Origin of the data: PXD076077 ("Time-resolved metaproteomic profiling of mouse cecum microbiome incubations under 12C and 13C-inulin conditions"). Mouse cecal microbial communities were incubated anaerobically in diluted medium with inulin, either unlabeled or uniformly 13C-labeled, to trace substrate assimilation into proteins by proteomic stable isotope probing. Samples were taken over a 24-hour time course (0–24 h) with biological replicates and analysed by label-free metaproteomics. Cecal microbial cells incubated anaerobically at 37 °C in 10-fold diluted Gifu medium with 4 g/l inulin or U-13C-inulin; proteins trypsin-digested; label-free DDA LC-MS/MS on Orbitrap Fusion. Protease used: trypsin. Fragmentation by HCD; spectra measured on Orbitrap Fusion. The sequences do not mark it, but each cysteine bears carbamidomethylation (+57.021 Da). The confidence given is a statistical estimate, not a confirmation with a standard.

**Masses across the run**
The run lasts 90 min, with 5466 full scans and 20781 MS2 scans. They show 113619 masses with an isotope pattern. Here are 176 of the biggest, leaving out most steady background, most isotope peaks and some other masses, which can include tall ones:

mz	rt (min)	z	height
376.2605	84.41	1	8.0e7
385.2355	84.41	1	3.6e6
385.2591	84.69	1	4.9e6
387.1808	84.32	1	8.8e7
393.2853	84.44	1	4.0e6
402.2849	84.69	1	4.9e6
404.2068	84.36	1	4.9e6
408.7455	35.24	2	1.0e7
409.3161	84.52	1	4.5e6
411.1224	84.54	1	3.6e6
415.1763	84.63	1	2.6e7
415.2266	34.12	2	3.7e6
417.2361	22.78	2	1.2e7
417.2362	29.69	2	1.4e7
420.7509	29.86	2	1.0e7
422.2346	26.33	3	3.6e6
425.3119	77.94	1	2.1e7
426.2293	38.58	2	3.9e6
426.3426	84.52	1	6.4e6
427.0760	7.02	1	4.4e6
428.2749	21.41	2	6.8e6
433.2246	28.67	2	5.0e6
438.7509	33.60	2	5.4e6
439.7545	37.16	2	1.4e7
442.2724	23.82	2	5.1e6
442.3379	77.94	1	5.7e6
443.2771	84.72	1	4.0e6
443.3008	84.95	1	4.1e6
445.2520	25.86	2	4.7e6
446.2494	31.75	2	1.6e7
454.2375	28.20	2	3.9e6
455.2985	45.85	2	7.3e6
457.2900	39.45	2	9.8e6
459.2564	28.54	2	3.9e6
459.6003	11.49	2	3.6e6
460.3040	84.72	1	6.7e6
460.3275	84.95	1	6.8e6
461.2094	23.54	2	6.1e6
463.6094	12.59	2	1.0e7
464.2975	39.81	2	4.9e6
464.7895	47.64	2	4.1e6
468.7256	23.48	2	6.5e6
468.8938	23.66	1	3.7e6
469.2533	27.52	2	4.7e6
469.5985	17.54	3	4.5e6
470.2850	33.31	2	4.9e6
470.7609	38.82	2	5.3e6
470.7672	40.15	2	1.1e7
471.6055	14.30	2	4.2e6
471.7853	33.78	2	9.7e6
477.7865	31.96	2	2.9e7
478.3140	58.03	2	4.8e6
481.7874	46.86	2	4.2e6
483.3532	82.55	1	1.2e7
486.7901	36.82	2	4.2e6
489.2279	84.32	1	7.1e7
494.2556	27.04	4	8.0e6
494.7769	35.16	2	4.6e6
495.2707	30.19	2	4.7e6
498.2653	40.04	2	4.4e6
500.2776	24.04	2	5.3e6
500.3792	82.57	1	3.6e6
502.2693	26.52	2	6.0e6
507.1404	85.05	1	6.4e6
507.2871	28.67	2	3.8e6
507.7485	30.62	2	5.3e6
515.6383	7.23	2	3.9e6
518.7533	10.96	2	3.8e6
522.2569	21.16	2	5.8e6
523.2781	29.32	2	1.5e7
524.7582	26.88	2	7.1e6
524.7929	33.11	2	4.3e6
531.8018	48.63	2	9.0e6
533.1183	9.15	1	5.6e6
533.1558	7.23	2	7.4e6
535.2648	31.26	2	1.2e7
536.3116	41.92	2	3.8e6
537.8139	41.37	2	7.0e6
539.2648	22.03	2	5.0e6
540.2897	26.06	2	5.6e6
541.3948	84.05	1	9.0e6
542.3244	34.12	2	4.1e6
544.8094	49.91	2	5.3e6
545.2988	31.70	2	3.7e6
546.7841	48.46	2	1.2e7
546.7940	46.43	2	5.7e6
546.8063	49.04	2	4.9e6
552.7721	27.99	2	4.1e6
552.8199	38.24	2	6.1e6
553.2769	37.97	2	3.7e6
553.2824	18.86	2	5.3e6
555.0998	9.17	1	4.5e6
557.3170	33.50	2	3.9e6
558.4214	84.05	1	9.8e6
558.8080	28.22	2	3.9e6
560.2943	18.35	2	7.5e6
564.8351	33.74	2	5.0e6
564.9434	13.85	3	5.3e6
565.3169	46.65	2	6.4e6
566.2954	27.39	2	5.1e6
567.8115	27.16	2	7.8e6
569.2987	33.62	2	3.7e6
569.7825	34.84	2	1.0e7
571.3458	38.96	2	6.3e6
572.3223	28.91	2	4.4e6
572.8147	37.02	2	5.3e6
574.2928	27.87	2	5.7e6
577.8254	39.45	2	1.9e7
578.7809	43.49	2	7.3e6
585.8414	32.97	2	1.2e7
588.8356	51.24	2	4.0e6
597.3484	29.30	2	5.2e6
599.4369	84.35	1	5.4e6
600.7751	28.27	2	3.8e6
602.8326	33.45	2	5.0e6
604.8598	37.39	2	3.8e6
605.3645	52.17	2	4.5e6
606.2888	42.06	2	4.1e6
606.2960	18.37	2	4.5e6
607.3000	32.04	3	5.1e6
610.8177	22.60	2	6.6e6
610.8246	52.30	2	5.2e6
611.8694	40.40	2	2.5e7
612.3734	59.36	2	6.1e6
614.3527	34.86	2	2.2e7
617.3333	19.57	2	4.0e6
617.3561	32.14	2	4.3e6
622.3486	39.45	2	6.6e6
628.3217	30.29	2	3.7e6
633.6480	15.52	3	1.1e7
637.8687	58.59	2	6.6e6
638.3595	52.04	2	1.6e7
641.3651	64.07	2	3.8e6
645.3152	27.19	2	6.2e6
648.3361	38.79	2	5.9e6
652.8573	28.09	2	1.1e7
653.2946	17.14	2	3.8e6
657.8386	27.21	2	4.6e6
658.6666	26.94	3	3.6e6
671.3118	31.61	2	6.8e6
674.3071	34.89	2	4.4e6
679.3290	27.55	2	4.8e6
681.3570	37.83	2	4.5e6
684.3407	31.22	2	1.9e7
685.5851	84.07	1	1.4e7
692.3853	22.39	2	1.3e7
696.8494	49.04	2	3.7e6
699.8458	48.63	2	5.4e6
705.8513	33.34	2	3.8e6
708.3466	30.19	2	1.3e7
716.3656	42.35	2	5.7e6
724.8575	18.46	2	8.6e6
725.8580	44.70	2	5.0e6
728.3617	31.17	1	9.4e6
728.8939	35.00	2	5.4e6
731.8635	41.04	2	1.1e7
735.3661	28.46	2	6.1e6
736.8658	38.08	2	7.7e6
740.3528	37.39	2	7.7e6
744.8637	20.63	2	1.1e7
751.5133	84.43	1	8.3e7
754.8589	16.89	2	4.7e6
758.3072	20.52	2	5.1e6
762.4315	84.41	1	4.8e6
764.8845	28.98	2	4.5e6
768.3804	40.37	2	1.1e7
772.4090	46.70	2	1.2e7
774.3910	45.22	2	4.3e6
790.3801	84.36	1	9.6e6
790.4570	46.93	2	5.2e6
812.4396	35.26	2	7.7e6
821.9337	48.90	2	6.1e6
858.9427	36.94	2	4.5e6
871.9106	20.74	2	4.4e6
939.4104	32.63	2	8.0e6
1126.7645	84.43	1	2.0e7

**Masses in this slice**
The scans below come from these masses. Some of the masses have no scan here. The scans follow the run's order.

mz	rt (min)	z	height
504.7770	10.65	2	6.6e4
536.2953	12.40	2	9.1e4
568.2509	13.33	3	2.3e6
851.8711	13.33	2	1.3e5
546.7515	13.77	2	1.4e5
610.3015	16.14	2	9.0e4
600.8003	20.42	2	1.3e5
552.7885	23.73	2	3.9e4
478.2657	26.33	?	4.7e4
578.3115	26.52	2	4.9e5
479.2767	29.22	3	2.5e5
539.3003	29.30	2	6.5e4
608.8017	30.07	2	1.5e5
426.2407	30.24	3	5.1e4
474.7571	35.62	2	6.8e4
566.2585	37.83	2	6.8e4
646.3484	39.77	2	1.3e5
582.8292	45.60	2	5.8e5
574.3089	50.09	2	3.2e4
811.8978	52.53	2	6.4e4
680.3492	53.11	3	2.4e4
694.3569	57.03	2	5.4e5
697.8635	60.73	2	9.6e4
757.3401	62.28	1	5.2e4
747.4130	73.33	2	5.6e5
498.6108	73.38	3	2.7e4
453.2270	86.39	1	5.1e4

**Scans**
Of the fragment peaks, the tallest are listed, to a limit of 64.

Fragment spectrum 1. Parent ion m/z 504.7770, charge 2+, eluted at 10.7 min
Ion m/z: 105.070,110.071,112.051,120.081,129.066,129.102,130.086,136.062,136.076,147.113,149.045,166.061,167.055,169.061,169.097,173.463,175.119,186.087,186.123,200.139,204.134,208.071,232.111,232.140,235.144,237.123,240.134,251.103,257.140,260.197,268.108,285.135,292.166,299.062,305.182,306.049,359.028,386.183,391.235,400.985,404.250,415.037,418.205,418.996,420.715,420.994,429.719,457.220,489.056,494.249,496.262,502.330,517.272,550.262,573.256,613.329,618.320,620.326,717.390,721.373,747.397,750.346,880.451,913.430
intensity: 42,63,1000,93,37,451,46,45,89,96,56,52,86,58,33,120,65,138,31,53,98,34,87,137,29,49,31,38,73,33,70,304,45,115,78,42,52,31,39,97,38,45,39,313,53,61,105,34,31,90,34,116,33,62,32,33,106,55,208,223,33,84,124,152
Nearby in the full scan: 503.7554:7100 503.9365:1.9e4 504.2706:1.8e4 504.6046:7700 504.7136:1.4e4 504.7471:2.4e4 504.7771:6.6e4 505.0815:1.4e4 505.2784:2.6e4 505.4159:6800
Peptide: KYVTVADGR
Reliability: 0.90
Also possible: n/a
What each peak is: Y immonium at 136.076 | y_1 at 175.119 | y_2 at 232.140 | b_2 at 292.166 | b_3 at 391.235 | y_4 at 418.205 | precursor-17^2 at 496.262 | y_5 at 517.272 | y_6 at 618.320 | y_7 at 717.390 | y_8 at 880.451

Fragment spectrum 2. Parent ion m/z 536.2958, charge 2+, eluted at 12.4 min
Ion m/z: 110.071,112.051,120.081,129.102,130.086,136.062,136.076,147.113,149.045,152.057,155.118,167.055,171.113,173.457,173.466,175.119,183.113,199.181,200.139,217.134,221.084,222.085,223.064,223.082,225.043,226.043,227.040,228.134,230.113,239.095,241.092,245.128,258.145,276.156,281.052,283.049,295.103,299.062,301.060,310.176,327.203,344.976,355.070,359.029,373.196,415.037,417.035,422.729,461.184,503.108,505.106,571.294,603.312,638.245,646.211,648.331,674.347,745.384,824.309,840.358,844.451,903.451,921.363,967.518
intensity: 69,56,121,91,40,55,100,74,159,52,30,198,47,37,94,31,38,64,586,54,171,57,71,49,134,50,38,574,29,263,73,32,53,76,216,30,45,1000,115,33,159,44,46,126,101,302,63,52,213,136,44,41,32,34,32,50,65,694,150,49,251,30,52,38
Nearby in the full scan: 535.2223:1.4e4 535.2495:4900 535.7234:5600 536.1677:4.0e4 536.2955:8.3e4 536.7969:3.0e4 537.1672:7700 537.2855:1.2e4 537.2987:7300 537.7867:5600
Peptide: NIVPNSTGAAK
Reliability: 0.40
Also possible: another sequence or form (0.60)
What each peak is: y_1-18 at 129.102 | y_1-17 at 130.086 | y_1 at 147.113 | a_2 at 200.139 | b_2 at 228.134 | int. TGA at 230.113 | b_3-17 at 310.176 | b_3 at 327.203 | y_8^2 at 373.196 | y_9^2 at 422.729 | y_7 at 648.331 | y_8 at 745.384 | y_9 at 844.451

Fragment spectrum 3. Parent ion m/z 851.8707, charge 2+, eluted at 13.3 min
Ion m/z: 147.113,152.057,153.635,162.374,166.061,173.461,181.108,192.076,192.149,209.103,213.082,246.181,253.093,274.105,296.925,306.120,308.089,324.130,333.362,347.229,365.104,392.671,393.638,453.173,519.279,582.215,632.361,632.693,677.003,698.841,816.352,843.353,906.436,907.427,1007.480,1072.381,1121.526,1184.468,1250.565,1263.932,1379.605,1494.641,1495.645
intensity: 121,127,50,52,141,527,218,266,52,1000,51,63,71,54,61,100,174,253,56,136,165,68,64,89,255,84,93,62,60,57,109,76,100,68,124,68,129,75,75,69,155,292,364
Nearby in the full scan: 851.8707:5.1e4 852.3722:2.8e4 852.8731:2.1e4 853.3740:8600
Peptide: AHDENNE[Methyl]CSIGDTVK
Reliability: 0.85
Also possible: another sequence or form (0.15)
What each peak is: y_1 at 147.113 | a_2 at 181.108 | b_2 at 209.103 | y_2 at 246.181 | int. HD at 253.093 | int. GDT at 274.105 | b_3-18 at 306.120 | b_3 at 324.130 | y_3 at 347.229 | b_4 at 453.173 | y_5 at 519.279 | y_6 at 632.361 | y_14^2 at 816.352 | precursor-17^2 at 843.353 | b_10 at 1184.468 | y_11 at 1250.565 | y_12 at 1379.605 | y_13 at 1494.641 | y_13 13C at 1495.645

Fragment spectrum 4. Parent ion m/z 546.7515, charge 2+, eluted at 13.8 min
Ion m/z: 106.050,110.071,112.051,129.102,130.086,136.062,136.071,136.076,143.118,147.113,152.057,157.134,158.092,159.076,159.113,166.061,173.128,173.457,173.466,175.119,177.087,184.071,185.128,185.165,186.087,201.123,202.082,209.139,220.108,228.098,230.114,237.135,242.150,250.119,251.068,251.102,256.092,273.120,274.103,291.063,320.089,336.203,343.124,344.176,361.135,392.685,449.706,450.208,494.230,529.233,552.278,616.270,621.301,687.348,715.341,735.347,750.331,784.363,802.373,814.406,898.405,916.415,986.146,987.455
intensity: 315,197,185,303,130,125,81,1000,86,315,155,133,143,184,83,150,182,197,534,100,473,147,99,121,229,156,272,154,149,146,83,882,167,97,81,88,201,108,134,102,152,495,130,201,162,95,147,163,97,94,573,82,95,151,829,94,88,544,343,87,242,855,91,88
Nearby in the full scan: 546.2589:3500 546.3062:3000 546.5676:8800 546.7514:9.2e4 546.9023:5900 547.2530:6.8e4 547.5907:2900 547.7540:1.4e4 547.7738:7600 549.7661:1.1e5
Peptide: VHVTDYSNAS
Reliability: 0.99
Also possible: n/a
What each peak is: y_1 at 106.050 | H immonium at 110.071 | Y immonium at 136.076 | int. NA-28 at 158.092 | y_2-18 at 159.076 | int. VT-28 at 173.128 | y_2 at 177.087 | int. SN-18 at 184.071 | int. NA at 186.087 | int. VT at 201.123 | int. SN at 202.082 | a_2 at 209.139 | b_2 at 237.135 | int. YS at 251.102 | y_3-18 at 273.120 | y_3-17 at 274.103 | b_3 at 336.203 | y_4-17 at 361.135 | b_7-18^2 at 392.685 | b_8-18^2 at 449.706 | b_8-18^2 13C at 450.208 | b_9^2 at 494.230 | b_5 at 552.278 | a_6 at 687.348 | b_6 at 715.341 | b_7-18 at 784.363 | b_7 at 802.373 | b_8-18 at 898.405 | b_8 at 916.415 | b_9 at 987.455

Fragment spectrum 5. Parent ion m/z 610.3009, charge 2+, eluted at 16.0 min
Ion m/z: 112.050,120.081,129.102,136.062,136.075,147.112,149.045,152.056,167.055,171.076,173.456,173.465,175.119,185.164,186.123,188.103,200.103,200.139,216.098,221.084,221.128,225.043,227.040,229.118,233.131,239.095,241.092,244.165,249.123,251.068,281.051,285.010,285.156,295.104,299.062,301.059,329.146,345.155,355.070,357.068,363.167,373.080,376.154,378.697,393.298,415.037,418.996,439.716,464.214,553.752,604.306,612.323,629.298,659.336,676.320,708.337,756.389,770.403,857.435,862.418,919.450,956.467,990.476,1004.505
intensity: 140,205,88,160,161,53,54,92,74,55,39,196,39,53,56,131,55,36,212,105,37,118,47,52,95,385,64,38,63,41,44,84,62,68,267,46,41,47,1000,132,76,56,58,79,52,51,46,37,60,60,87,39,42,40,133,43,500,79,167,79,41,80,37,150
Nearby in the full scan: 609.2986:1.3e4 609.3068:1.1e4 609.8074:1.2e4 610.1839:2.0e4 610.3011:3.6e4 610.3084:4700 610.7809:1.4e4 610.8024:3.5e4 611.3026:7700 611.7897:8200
Peptide: M[Oxidation]LDAPVSGGEPK at M+3
Reliability: 0.35
Also possible: another sequence or form (0.65)
What each peak is: y_1-18 at 129.102 | y_1 at 147.112 | a_2 at 233.131 | y_2 at 244.165 | b_3 at 376.154 | y_8 at 770.403 | y_10 at 956.467

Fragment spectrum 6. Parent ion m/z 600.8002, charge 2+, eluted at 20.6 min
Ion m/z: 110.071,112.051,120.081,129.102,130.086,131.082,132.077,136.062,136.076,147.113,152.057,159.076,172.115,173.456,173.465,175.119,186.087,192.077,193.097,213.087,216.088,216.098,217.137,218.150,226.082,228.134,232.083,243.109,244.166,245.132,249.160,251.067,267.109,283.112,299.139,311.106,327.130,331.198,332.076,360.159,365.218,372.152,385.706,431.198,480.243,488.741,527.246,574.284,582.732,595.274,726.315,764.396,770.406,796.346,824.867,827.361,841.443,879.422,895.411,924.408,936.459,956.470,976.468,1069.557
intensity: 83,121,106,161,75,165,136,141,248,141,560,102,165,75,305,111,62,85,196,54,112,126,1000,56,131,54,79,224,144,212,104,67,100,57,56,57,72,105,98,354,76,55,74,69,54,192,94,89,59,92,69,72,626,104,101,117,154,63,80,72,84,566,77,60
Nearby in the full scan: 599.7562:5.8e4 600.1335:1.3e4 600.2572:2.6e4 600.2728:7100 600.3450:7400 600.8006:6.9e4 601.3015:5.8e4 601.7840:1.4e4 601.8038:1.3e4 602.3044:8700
Peptide: MLDAPVSGGEPK
Reliability: 0.99
Also possible: n/a
What each peak is: y_1-18 at 129.102 | y_1-17 at 130.086 | y_1 at 147.113 | a_2 at 217.137 | y_2 at 244.166 | b_2 at 245.132 | b_3 at 360.159 | y_8^2 at 385.706 | b_4 at 431.198 | int. PVSGGE at 527.246 | y_6 at 574.284 | y_8 at 770.406 | y_9 at 841.443 | y_10 at 956.470 | y_11 at 1069.557

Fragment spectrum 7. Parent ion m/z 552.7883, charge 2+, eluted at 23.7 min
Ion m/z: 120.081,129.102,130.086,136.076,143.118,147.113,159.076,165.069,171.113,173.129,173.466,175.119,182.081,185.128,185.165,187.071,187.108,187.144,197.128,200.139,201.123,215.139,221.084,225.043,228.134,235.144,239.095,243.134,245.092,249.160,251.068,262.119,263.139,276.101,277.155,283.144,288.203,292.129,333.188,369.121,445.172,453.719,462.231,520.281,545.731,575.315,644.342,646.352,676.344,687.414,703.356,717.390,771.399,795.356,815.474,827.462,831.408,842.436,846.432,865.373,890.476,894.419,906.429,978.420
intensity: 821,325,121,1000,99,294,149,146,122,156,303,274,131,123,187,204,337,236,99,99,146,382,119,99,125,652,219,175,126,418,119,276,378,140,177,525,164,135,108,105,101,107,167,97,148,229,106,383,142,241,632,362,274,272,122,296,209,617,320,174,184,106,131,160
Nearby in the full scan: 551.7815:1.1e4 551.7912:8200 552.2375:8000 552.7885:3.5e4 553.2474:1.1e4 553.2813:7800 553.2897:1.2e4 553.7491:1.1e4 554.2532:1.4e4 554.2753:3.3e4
Peptide: none found

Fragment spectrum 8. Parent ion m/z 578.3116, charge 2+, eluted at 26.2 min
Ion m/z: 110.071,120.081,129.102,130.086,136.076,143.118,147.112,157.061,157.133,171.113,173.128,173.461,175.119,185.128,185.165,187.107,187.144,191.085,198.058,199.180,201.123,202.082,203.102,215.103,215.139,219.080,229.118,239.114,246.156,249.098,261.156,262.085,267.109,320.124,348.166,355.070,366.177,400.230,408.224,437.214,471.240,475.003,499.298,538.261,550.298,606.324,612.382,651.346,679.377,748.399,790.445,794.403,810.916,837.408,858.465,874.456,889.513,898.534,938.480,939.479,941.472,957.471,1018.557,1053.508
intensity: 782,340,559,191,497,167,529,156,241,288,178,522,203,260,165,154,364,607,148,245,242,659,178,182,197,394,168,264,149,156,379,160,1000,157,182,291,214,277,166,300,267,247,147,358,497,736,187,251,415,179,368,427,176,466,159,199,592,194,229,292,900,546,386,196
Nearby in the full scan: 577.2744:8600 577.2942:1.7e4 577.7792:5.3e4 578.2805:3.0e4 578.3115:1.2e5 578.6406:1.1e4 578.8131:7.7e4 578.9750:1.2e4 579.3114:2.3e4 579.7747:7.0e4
Peptide: unknown

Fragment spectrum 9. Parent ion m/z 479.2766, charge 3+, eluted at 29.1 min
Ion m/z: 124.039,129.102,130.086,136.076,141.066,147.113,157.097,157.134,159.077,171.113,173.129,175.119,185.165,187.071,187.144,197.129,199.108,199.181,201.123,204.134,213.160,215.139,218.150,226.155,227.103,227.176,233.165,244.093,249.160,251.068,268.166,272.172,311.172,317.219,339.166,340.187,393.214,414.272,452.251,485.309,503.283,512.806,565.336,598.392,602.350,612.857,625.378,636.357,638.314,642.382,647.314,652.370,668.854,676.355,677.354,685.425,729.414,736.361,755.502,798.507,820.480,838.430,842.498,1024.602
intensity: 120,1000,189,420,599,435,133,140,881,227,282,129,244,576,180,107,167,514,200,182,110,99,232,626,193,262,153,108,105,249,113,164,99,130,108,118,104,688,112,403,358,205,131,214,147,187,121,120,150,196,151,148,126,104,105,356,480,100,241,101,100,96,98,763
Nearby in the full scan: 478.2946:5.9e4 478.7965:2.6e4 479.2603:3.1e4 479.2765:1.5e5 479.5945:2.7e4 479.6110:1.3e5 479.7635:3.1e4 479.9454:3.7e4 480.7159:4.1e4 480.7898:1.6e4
Peptide: GEPKPELSLAPVAK
Reliability: 0.99
Also possible: n/a
What each peak is: y_1-18 at 129.102 | y_1-17 at 130.086 | y_1 at 147.113 | a_2 at 159.077 | b_2 at 187.071 | y_2-17 at 201.123 | y_2 at 218.150 | int. APV at 268.166 | y_3 at 317.219 | int. PEL at 340.187 | y_4 at 414.272 | int. EPKP at 452.251 | y_5 at 485.309 | y_10^2 at 512.806 | int. PKPEL at 565.336 | y_6 at 598.392 | y_12^2 at 625.378 | b_13-18^2 at 636.357 | b_6 at 638.314 | int. PKPELS at 652.370 | y_7 at 685.425 | y_8 at 798.507 | b_8 at 838.430 | y_10 at 1024.602

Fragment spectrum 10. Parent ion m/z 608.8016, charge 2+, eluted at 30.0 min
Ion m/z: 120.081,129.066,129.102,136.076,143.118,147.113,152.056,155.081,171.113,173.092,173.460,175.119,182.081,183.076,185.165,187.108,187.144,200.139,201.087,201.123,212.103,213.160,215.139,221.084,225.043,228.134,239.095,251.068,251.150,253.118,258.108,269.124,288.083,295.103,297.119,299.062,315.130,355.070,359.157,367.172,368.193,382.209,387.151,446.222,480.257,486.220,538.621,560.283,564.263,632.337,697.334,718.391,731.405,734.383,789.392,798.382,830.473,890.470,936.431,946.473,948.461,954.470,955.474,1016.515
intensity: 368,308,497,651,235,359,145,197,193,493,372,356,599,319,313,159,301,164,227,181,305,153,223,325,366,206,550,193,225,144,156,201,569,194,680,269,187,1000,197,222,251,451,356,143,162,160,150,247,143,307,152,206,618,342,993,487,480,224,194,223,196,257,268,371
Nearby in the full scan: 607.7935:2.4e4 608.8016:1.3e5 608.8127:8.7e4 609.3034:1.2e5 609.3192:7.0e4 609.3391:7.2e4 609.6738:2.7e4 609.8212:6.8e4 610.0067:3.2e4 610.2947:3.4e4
Peptide: EAGGITQHIGAY
Reliability: 0.99
Also possible: n/a
What each peak is: Y immonium at 136.076 | a_2 at 173.092 | y_1 at 182.081 | b_2-18 at 183.076 | b_2 at 201.087 | int. GGI at 228.134 | y_2 at 253.118 | b_3 at 258.108 | b_4-18 at 297.119 | b_4 at 315.130 | int. TQH at 367.172 | int. ITQH at 480.257 | y_5 at 560.283 | y_7 at 789.392 | b_10-18 at 946.473 | y_10 at 1016.515

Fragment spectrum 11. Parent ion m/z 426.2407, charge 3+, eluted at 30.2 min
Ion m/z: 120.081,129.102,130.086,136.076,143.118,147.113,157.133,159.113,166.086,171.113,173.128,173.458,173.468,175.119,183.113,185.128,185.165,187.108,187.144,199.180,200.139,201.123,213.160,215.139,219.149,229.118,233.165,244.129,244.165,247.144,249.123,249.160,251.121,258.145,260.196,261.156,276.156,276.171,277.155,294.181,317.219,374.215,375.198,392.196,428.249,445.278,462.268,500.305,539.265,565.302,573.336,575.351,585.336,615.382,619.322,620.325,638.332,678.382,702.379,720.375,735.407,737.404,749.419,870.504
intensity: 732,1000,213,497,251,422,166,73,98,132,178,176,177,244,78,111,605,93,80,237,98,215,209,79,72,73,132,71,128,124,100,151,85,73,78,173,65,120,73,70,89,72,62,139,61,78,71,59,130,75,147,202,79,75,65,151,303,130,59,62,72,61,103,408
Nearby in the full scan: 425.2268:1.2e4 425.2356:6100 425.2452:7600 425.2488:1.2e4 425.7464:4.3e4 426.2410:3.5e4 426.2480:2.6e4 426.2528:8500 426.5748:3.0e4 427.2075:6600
Peptide: MFKPSAGLQGIK
Reliability: 0.95
Also possible: n/a
What each peak is: F immonium at 120.081 | y_1-18 at 129.102 | y_1-17 at 130.086 | y_1 at 147.113 | y_3^2 at 159.113 | a_2 at 251.121 | y_2 at 260.196 | y_3 at 317.219 | y_4-17 at 428.249 | y_4 at 445.278 | y_11^2 at 573.336 | y_6 at 615.382 | y_9 at 870.504

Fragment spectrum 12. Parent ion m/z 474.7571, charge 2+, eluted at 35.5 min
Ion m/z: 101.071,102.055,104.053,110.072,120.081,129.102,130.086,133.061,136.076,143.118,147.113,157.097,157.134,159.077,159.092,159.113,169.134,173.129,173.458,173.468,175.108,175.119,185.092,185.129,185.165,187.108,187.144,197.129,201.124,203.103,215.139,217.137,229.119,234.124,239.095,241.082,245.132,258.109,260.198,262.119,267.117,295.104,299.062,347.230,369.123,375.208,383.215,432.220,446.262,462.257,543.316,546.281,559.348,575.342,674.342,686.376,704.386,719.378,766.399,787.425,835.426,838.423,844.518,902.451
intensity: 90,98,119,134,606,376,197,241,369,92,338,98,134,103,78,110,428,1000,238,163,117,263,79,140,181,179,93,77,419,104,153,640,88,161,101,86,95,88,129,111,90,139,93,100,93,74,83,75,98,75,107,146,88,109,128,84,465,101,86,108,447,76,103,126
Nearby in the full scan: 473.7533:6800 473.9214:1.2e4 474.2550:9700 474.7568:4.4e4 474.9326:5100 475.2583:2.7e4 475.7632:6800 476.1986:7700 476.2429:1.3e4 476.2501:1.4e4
Peptide: IMELDSIK
Reliability: 0.98
Also possible: n/a
What each peak is: E immonium at 102.055 | M immonium at 104.053 | y_1-18 at 129.102 | y_1-17 at 130.086 | y_1 at 147.113 | a_2 at 217.137 | b_2 at 245.132 | y_2 at 260.198 | y_3 at 347.230 | y_4 at 462.257 | y_5 at 575.342 | y_6-18 at 686.376 | y_6 at 704.386 | y_7 at 835.426

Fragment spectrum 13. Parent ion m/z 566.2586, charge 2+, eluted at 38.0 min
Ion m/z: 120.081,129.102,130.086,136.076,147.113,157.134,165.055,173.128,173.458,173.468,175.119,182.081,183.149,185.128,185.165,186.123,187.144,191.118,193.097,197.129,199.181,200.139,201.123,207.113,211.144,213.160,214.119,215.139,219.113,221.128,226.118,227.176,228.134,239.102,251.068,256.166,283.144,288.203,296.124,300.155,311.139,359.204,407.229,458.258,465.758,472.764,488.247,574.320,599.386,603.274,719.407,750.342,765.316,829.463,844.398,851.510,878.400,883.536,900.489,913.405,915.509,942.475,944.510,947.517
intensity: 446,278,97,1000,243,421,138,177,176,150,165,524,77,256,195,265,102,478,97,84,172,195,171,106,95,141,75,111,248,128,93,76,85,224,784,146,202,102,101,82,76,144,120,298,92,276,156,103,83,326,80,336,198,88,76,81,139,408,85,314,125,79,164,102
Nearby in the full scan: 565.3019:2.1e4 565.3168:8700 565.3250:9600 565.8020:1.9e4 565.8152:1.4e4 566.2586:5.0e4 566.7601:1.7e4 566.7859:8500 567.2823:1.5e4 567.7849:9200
Peptide: AYFFDEPSR
Reliability: 0.60
Also possible: AFYFDEPSR (0.25); another sequence or form (0.15)
What each peak is (top candidate): F immonium at 120.081 | Y immonium at 136.076 | y_1 at 175.119 | a_2 at 207.113 | y_3 at 359.204 | y_4 at 488.247 | y_5 at 603.274 | y_6 at 750.342

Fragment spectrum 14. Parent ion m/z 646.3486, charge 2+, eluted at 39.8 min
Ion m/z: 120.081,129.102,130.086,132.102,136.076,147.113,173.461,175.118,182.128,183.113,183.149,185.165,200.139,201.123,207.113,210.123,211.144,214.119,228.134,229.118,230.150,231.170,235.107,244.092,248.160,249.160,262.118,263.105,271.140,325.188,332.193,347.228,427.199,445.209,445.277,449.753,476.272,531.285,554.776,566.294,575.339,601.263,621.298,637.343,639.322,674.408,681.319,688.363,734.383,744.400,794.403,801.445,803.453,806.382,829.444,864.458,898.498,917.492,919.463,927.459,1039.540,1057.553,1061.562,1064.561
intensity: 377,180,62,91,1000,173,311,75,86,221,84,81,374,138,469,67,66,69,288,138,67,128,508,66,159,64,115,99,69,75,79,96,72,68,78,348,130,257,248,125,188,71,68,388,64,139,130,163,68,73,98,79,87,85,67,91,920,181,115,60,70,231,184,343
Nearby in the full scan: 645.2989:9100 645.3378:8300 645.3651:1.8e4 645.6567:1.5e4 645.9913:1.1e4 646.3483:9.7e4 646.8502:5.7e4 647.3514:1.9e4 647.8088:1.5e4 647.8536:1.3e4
Peptide: QVFNEVVEVTK
Reliability: 0.99
Also possible: n/a
What each peak is: F immonium at 120.081 | y_1-18 at 129.102 | y_1-17 at 130.086 | y_1 at 147.113 | a_2 at 200.139 | b_2-18 at 210.123 | b_2 at 228.134 | y_2-18 at 230.150 | y_2 at 248.160 | y_3 at 347.228 | y_4 at 476.272 | y_5 at 575.339 | b_5-17 at 601.263 | precursor-18^2 at 637.343 | y_6 at 674.408 | y_7 at 803.453 | y_8 at 917.492 | b_8-18 at 927.459 | y_9 at 1064.561

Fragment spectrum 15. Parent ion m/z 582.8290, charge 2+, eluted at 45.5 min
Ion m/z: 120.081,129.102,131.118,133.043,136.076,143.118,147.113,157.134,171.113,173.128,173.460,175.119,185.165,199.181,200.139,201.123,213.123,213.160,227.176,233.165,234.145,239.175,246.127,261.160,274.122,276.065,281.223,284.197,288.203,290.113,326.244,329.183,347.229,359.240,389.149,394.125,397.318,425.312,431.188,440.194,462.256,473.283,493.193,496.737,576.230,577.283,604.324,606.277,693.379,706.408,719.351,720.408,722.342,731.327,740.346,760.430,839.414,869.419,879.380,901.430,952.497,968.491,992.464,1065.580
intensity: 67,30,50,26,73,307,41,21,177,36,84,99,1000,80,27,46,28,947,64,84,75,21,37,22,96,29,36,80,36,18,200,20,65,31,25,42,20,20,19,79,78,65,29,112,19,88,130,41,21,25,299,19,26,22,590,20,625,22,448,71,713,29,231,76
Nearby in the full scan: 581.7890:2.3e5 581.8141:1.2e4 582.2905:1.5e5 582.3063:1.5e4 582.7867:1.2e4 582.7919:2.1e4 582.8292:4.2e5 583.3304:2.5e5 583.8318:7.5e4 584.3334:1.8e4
Peptide: VLIVYDDLSK
Reliability: 0.99
Also possible: n/a
What each peak is: y_1-18 at 129.102 | Y immonium at 136.076 | y_1 at 147.113 | int. LS-28 at 173.128 | a_2 at 185.165 | int. LI-28 at 199.181 | int. LS at 201.123 | b_2 at 213.160 | int. LI at 227.176 | y_2 at 234.145 | b_3 at 326.244 | y_3 at 347.229 | int. YDD at 394.125 | a_4 at 397.318 | b_4 at 425.312 | y_4 at 462.256 | int. VYDD at 493.193 | y_5 at 577.283 | y_6-18 at 722.342 | y_6 at 740.346 | y_7 at 839.414 | y_8 at 952.497 | y_9 at 1065.580

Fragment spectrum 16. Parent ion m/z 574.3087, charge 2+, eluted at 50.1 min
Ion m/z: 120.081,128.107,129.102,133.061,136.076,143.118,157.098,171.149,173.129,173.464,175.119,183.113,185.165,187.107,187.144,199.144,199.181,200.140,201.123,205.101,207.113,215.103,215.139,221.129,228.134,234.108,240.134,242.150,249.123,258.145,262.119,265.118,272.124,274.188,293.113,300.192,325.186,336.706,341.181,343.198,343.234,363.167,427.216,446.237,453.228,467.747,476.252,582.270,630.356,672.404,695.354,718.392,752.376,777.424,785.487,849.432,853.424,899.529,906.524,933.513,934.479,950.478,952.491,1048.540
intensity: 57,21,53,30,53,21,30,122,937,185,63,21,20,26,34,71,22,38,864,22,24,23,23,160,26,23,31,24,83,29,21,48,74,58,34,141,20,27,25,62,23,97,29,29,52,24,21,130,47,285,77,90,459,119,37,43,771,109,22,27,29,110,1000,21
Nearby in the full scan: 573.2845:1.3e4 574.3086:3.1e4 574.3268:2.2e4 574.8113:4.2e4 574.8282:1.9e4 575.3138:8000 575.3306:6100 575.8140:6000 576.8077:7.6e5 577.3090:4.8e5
Peptide: VDGVFALGDVR
Reliability: 0.90
Also possible: n/a
What each peak is: F immonium at 120.081 | y_1 at 175.119 | a_2 at 187.107 | b_2 at 215.103 | b_3 at 272.124 | y_2 at 274.188 | y_4 at 446.237 | y_6 at 630.356 | y_7 at 777.424 | y_9 at 933.513 | y_10 at 1048.540

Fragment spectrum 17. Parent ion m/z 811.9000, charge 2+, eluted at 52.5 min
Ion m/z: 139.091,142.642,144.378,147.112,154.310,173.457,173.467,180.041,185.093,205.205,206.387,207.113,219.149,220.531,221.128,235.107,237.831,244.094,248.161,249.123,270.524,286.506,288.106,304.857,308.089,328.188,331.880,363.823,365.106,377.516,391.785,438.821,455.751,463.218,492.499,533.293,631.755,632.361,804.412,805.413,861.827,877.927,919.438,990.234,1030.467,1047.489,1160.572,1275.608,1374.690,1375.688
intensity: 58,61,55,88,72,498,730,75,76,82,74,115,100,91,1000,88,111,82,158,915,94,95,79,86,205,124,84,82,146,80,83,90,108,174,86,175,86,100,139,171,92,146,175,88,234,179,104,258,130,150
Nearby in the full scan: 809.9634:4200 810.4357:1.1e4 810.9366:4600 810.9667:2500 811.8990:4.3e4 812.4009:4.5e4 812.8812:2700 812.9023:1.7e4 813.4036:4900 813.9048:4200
Peptide: TFVDLQDGDVGDITK
Reliability: 0.99
Also possible: n/a
What each peak is: y_1 at 147.112 | a_2 at 221.128 | int. QD at 244.094 | y_2 at 248.161 | b_2 at 249.123 | int. VDL at 328.188 | b_4 at 463.218 | y_5 at 533.293 | y_6 at 632.361 | y_8 at 804.412 | y_9 at 919.438 | y_10-17 at 1030.467 | y_10 at 1047.489 | y_11 at 1160.572 | y_12 at 1275.608

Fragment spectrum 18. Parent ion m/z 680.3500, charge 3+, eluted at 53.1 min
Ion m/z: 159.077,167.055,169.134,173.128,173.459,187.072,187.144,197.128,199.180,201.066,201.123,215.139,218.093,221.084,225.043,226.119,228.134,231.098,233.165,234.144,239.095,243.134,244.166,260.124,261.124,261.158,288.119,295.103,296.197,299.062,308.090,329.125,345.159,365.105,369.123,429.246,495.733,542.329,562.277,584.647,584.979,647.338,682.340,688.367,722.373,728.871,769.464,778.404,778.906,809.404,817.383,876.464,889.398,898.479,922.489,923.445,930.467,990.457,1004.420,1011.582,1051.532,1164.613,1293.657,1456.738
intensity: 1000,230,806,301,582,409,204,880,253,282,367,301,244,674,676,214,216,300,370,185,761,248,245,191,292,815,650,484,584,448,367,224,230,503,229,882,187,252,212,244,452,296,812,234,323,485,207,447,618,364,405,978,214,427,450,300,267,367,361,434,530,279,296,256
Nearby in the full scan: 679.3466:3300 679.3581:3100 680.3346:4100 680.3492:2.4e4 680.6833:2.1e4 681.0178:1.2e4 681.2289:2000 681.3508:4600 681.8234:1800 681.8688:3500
Peptide: TGEPVVYTFDDKLDVVNK
Reliability: 0.90
Also possible: n/a
What each peak is: b_2 at 159.077 | a_3 at 260.124 | y_2 at 261.158 | b_3 at 288.119 | int. PVV at 296.197 | y_15^3 at 584.647 | y_15^3 13C at 584.979 | y_11^2 at 647.338 | y_12^2 at 728.871 | y_13^2 at 778.404 | y_13^2 13C at 778.906 | y_15^2 at 876.464 | y_12 at 1456.738

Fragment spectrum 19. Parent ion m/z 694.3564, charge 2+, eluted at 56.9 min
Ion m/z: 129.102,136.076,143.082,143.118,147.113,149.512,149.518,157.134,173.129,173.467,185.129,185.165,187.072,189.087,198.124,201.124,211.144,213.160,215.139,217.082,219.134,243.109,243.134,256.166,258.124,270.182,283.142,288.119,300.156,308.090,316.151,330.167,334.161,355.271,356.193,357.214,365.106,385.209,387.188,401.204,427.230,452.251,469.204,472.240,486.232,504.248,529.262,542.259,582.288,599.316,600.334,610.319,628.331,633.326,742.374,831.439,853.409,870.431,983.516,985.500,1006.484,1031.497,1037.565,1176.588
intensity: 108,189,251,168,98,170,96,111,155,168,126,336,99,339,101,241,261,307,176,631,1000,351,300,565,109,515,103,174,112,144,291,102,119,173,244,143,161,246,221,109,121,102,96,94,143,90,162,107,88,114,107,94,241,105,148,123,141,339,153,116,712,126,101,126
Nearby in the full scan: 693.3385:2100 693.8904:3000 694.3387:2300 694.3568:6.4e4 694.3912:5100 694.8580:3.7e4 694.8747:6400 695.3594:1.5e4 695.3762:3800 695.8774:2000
Peptide: AALESGVNQLADTV
Reliability: 0.99
Also possible: n/a
What each peak is: b_2 at 143.082 | y_2-18 at 201.124 | y_2 at 219.134 | b_3 at 256.166 | int. ADT at 288.119 | int. LAD at 300.156 | y_3-18 at 316.151 | int. LES at 330.167 | y_3 at 334.161 | int. NQL at 356.193 | a_4 at 357.214 | b_4 at 385.209 | y_4-18 at 387.188 | int. ALES at 401.204 | int. NQLA at 427.230 | b_5 at 472.240 | b_6 at 529.262 | a_7 at 600.334 | b_7-18 at 610.319 | b_7 at 628.331 | b_8 at 742.374 | b_9-17 at 853.409 | b_9 at 870.431 | b_10 at 983.516 | y_10-18 at 985.500

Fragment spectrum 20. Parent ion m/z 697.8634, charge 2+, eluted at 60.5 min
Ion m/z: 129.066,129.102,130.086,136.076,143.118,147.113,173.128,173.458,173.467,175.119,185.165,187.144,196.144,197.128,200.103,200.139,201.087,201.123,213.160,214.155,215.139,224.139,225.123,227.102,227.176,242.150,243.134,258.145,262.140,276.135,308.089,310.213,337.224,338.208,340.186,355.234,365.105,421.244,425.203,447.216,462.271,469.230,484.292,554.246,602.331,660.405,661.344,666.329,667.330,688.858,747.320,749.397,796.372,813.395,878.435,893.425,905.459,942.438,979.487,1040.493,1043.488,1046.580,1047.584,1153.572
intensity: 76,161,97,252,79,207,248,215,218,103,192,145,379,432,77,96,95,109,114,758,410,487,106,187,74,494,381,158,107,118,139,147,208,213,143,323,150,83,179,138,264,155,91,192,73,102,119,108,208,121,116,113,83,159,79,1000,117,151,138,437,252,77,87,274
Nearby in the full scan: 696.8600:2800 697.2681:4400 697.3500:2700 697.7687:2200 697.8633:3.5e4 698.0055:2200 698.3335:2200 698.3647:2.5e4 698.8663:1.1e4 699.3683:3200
Peptide: QLIFPEIEYDK
Reliability: 0.75
Also possible: QIIFPEIEYDK (0.25)
What each peak is (top candidate): y_1-18 at 129.102 | y_1-17 at 130.086 | Y immonium at 136.076 | y_1 at 147.113 | a_2 at 214.155 | int. EI-28 at 215.139 | b_2-18 at 224.139 | b_2-17 at 225.123 | int. PE at 227.102 | int. LI at 227.176 | b_2 at 242.150 | int. EI at 243.134 | y_2 at 262.140 | b_3-18 at 337.224 | b_3-17 at 338.208 | int. PEI at 340.186 | b_3 at 355.234 | y_3 at 425.203 | y_7^2 at 447.216 | int. PEIE at 469.230 | b_4-18 at 484.292 | y_4 at 554.246 | y_5 at 667.330 | precursor-18^2 at 688.858 | int. PEIEYD at 747.320 | y_6 at 796.372 | y_7 at 893.425 | y_8 at 1040.493 | y_9 at 1153.572

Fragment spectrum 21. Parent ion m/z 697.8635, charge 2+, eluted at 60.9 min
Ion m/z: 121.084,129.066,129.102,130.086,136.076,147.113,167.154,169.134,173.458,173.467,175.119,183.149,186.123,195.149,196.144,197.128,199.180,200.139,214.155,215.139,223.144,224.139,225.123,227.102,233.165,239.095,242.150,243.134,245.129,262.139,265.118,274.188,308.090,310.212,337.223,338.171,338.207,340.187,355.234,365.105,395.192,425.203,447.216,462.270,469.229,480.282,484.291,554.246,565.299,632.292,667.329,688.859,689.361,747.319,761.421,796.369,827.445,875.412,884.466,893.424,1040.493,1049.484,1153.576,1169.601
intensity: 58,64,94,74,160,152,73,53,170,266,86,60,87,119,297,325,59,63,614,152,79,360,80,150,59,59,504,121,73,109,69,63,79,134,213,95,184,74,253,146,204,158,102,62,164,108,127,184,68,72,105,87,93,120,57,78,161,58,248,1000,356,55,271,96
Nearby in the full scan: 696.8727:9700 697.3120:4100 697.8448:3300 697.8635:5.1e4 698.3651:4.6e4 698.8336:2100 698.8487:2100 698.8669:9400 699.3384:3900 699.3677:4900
Peptide: QLIFPEIEYDK
Reliability: 0.75
Also possible: QIIFPEIEYDK (0.25)
What each peak is (top candidate): y_1-18 at 129.102 | y_1-17 at 130.086 | Y immonium at 136.076 | y_1 at 147.113 | a_2 at 214.155 | int. EI-28 at 215.139 | b_2-18 at 224.139 | b_2-17 at 225.123 | int. PE at 227.102 | b_2 at 242.150 | int. EI at 243.134 | int. FP at 245.129 | y_2 at 262.139 | b_3-18 at 337.223 | b_3-17 at 338.207 | int. PEI at 340.187 | b_3 at 355.234 | y_3 at 425.203 | y_7^2 at 447.216 | int. PEIE at 469.229 | b_4-18 at 484.291 | y_4 at 554.246 | int. PEIEY at 632.292 | y_5 at 667.329 | precursor-18^2 at 688.859 | precursor-18^2 13C at 689.361 | int. PEIEYD at 747.319 | y_6 at 796.369 | y_7-18 at 875.412 | y_7 at 893.424 | y_8 at 1040.493 | y_9 at 1153.576

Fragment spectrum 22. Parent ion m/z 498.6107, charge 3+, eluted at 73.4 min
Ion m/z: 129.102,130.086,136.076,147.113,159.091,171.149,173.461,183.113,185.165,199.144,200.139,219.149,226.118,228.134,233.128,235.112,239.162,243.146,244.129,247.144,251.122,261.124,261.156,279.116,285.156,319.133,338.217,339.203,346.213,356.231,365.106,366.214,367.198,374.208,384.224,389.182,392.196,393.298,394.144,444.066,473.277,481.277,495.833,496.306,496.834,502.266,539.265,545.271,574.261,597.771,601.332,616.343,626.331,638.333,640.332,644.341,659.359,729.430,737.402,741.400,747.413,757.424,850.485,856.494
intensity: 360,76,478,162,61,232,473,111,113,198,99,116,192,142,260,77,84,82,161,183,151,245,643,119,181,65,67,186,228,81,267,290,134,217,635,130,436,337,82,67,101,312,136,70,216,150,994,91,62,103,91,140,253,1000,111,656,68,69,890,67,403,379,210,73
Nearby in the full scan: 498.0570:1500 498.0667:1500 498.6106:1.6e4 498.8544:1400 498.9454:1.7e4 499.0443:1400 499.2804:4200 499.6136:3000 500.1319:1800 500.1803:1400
Peptide: QVGVPYIVVFMNK
Reliability: 0.99
Also possible: n/a
What each peak is: y_1-18 at 129.102 | y_1-17 at 130.086 | Y immonium at 136.076 | y_1 at 147.113 | int. VV-28 at 171.149 | int. VV at 199.144 | a_2 at 200.139 | int. VF-28 at 219.149 | b_2 at 228.134 | int. PY-28 at 233.128 | y_2-18 at 243.146 | y_2-17 at 244.129 | int. VF at 247.144 | int. FM-28 at 251.122 | int. PY at 261.124 | y_2 at 261.156 | int. FM at 279.116 | b_3 at 285.156 | int. VVF at 346.213 | a_4 at 356.231 | b_4-18 at 366.214 | b_4-17 at 367.198 | int. PYI at 374.208 | b_4 at 384.224 | y_3 at 392.196 | int. VPYI at 473.277 | b_5 at 481.277 | y_4 at 539.265 | a_6 at 616.343 | b_6-18 at 626.331 | y_5 at 638.333 | b_6 at 644.341 | a_7 at 729.430 | y_6 at 737.402 | precursor^2 at 747.413 | b_7 at 757.424 | y_7 at 850.485 | b_8 at 856.494

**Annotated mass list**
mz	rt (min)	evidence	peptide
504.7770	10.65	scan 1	KYVTVADGR
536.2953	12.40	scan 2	NIVPNSTGAAK (only a guess)
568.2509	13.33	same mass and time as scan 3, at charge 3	AHDENNE[Methyl]CSIGDTVK
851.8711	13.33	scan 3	AHDENNE[Methyl]CSIGDTVK
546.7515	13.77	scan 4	VHVTDYSNAS
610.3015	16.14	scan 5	M[Oxidation]LDAPVSGGEPK at M+3 (only a guess)
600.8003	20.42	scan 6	MLDAPVSGGEPK
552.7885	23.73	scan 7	unlabelled
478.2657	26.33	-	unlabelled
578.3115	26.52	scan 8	unlabelled
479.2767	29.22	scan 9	GEPKPELSLAPVAK
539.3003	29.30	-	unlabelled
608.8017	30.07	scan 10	EAGGITQHIGAY
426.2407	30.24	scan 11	MFKPSAGLQGIK
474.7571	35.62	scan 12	IMELDSIK
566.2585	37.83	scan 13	AYFFDEPSR (uncertain)
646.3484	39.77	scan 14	QVFNEVVEVTK
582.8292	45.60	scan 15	VLIVYDDLSK
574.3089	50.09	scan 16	VDGVFALGDVR
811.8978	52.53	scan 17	TFVDLQDGDVGDITK
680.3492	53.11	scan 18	TGEPVVYTFDDKLDVVNK
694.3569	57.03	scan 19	AALESGVNQLADTV
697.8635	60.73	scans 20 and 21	QLIFPEIEYDK (I or L uncertain)
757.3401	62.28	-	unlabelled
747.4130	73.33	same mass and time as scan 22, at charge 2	QVGVPYIVVFMNK
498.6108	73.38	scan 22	QVGVPYIVVFMNK
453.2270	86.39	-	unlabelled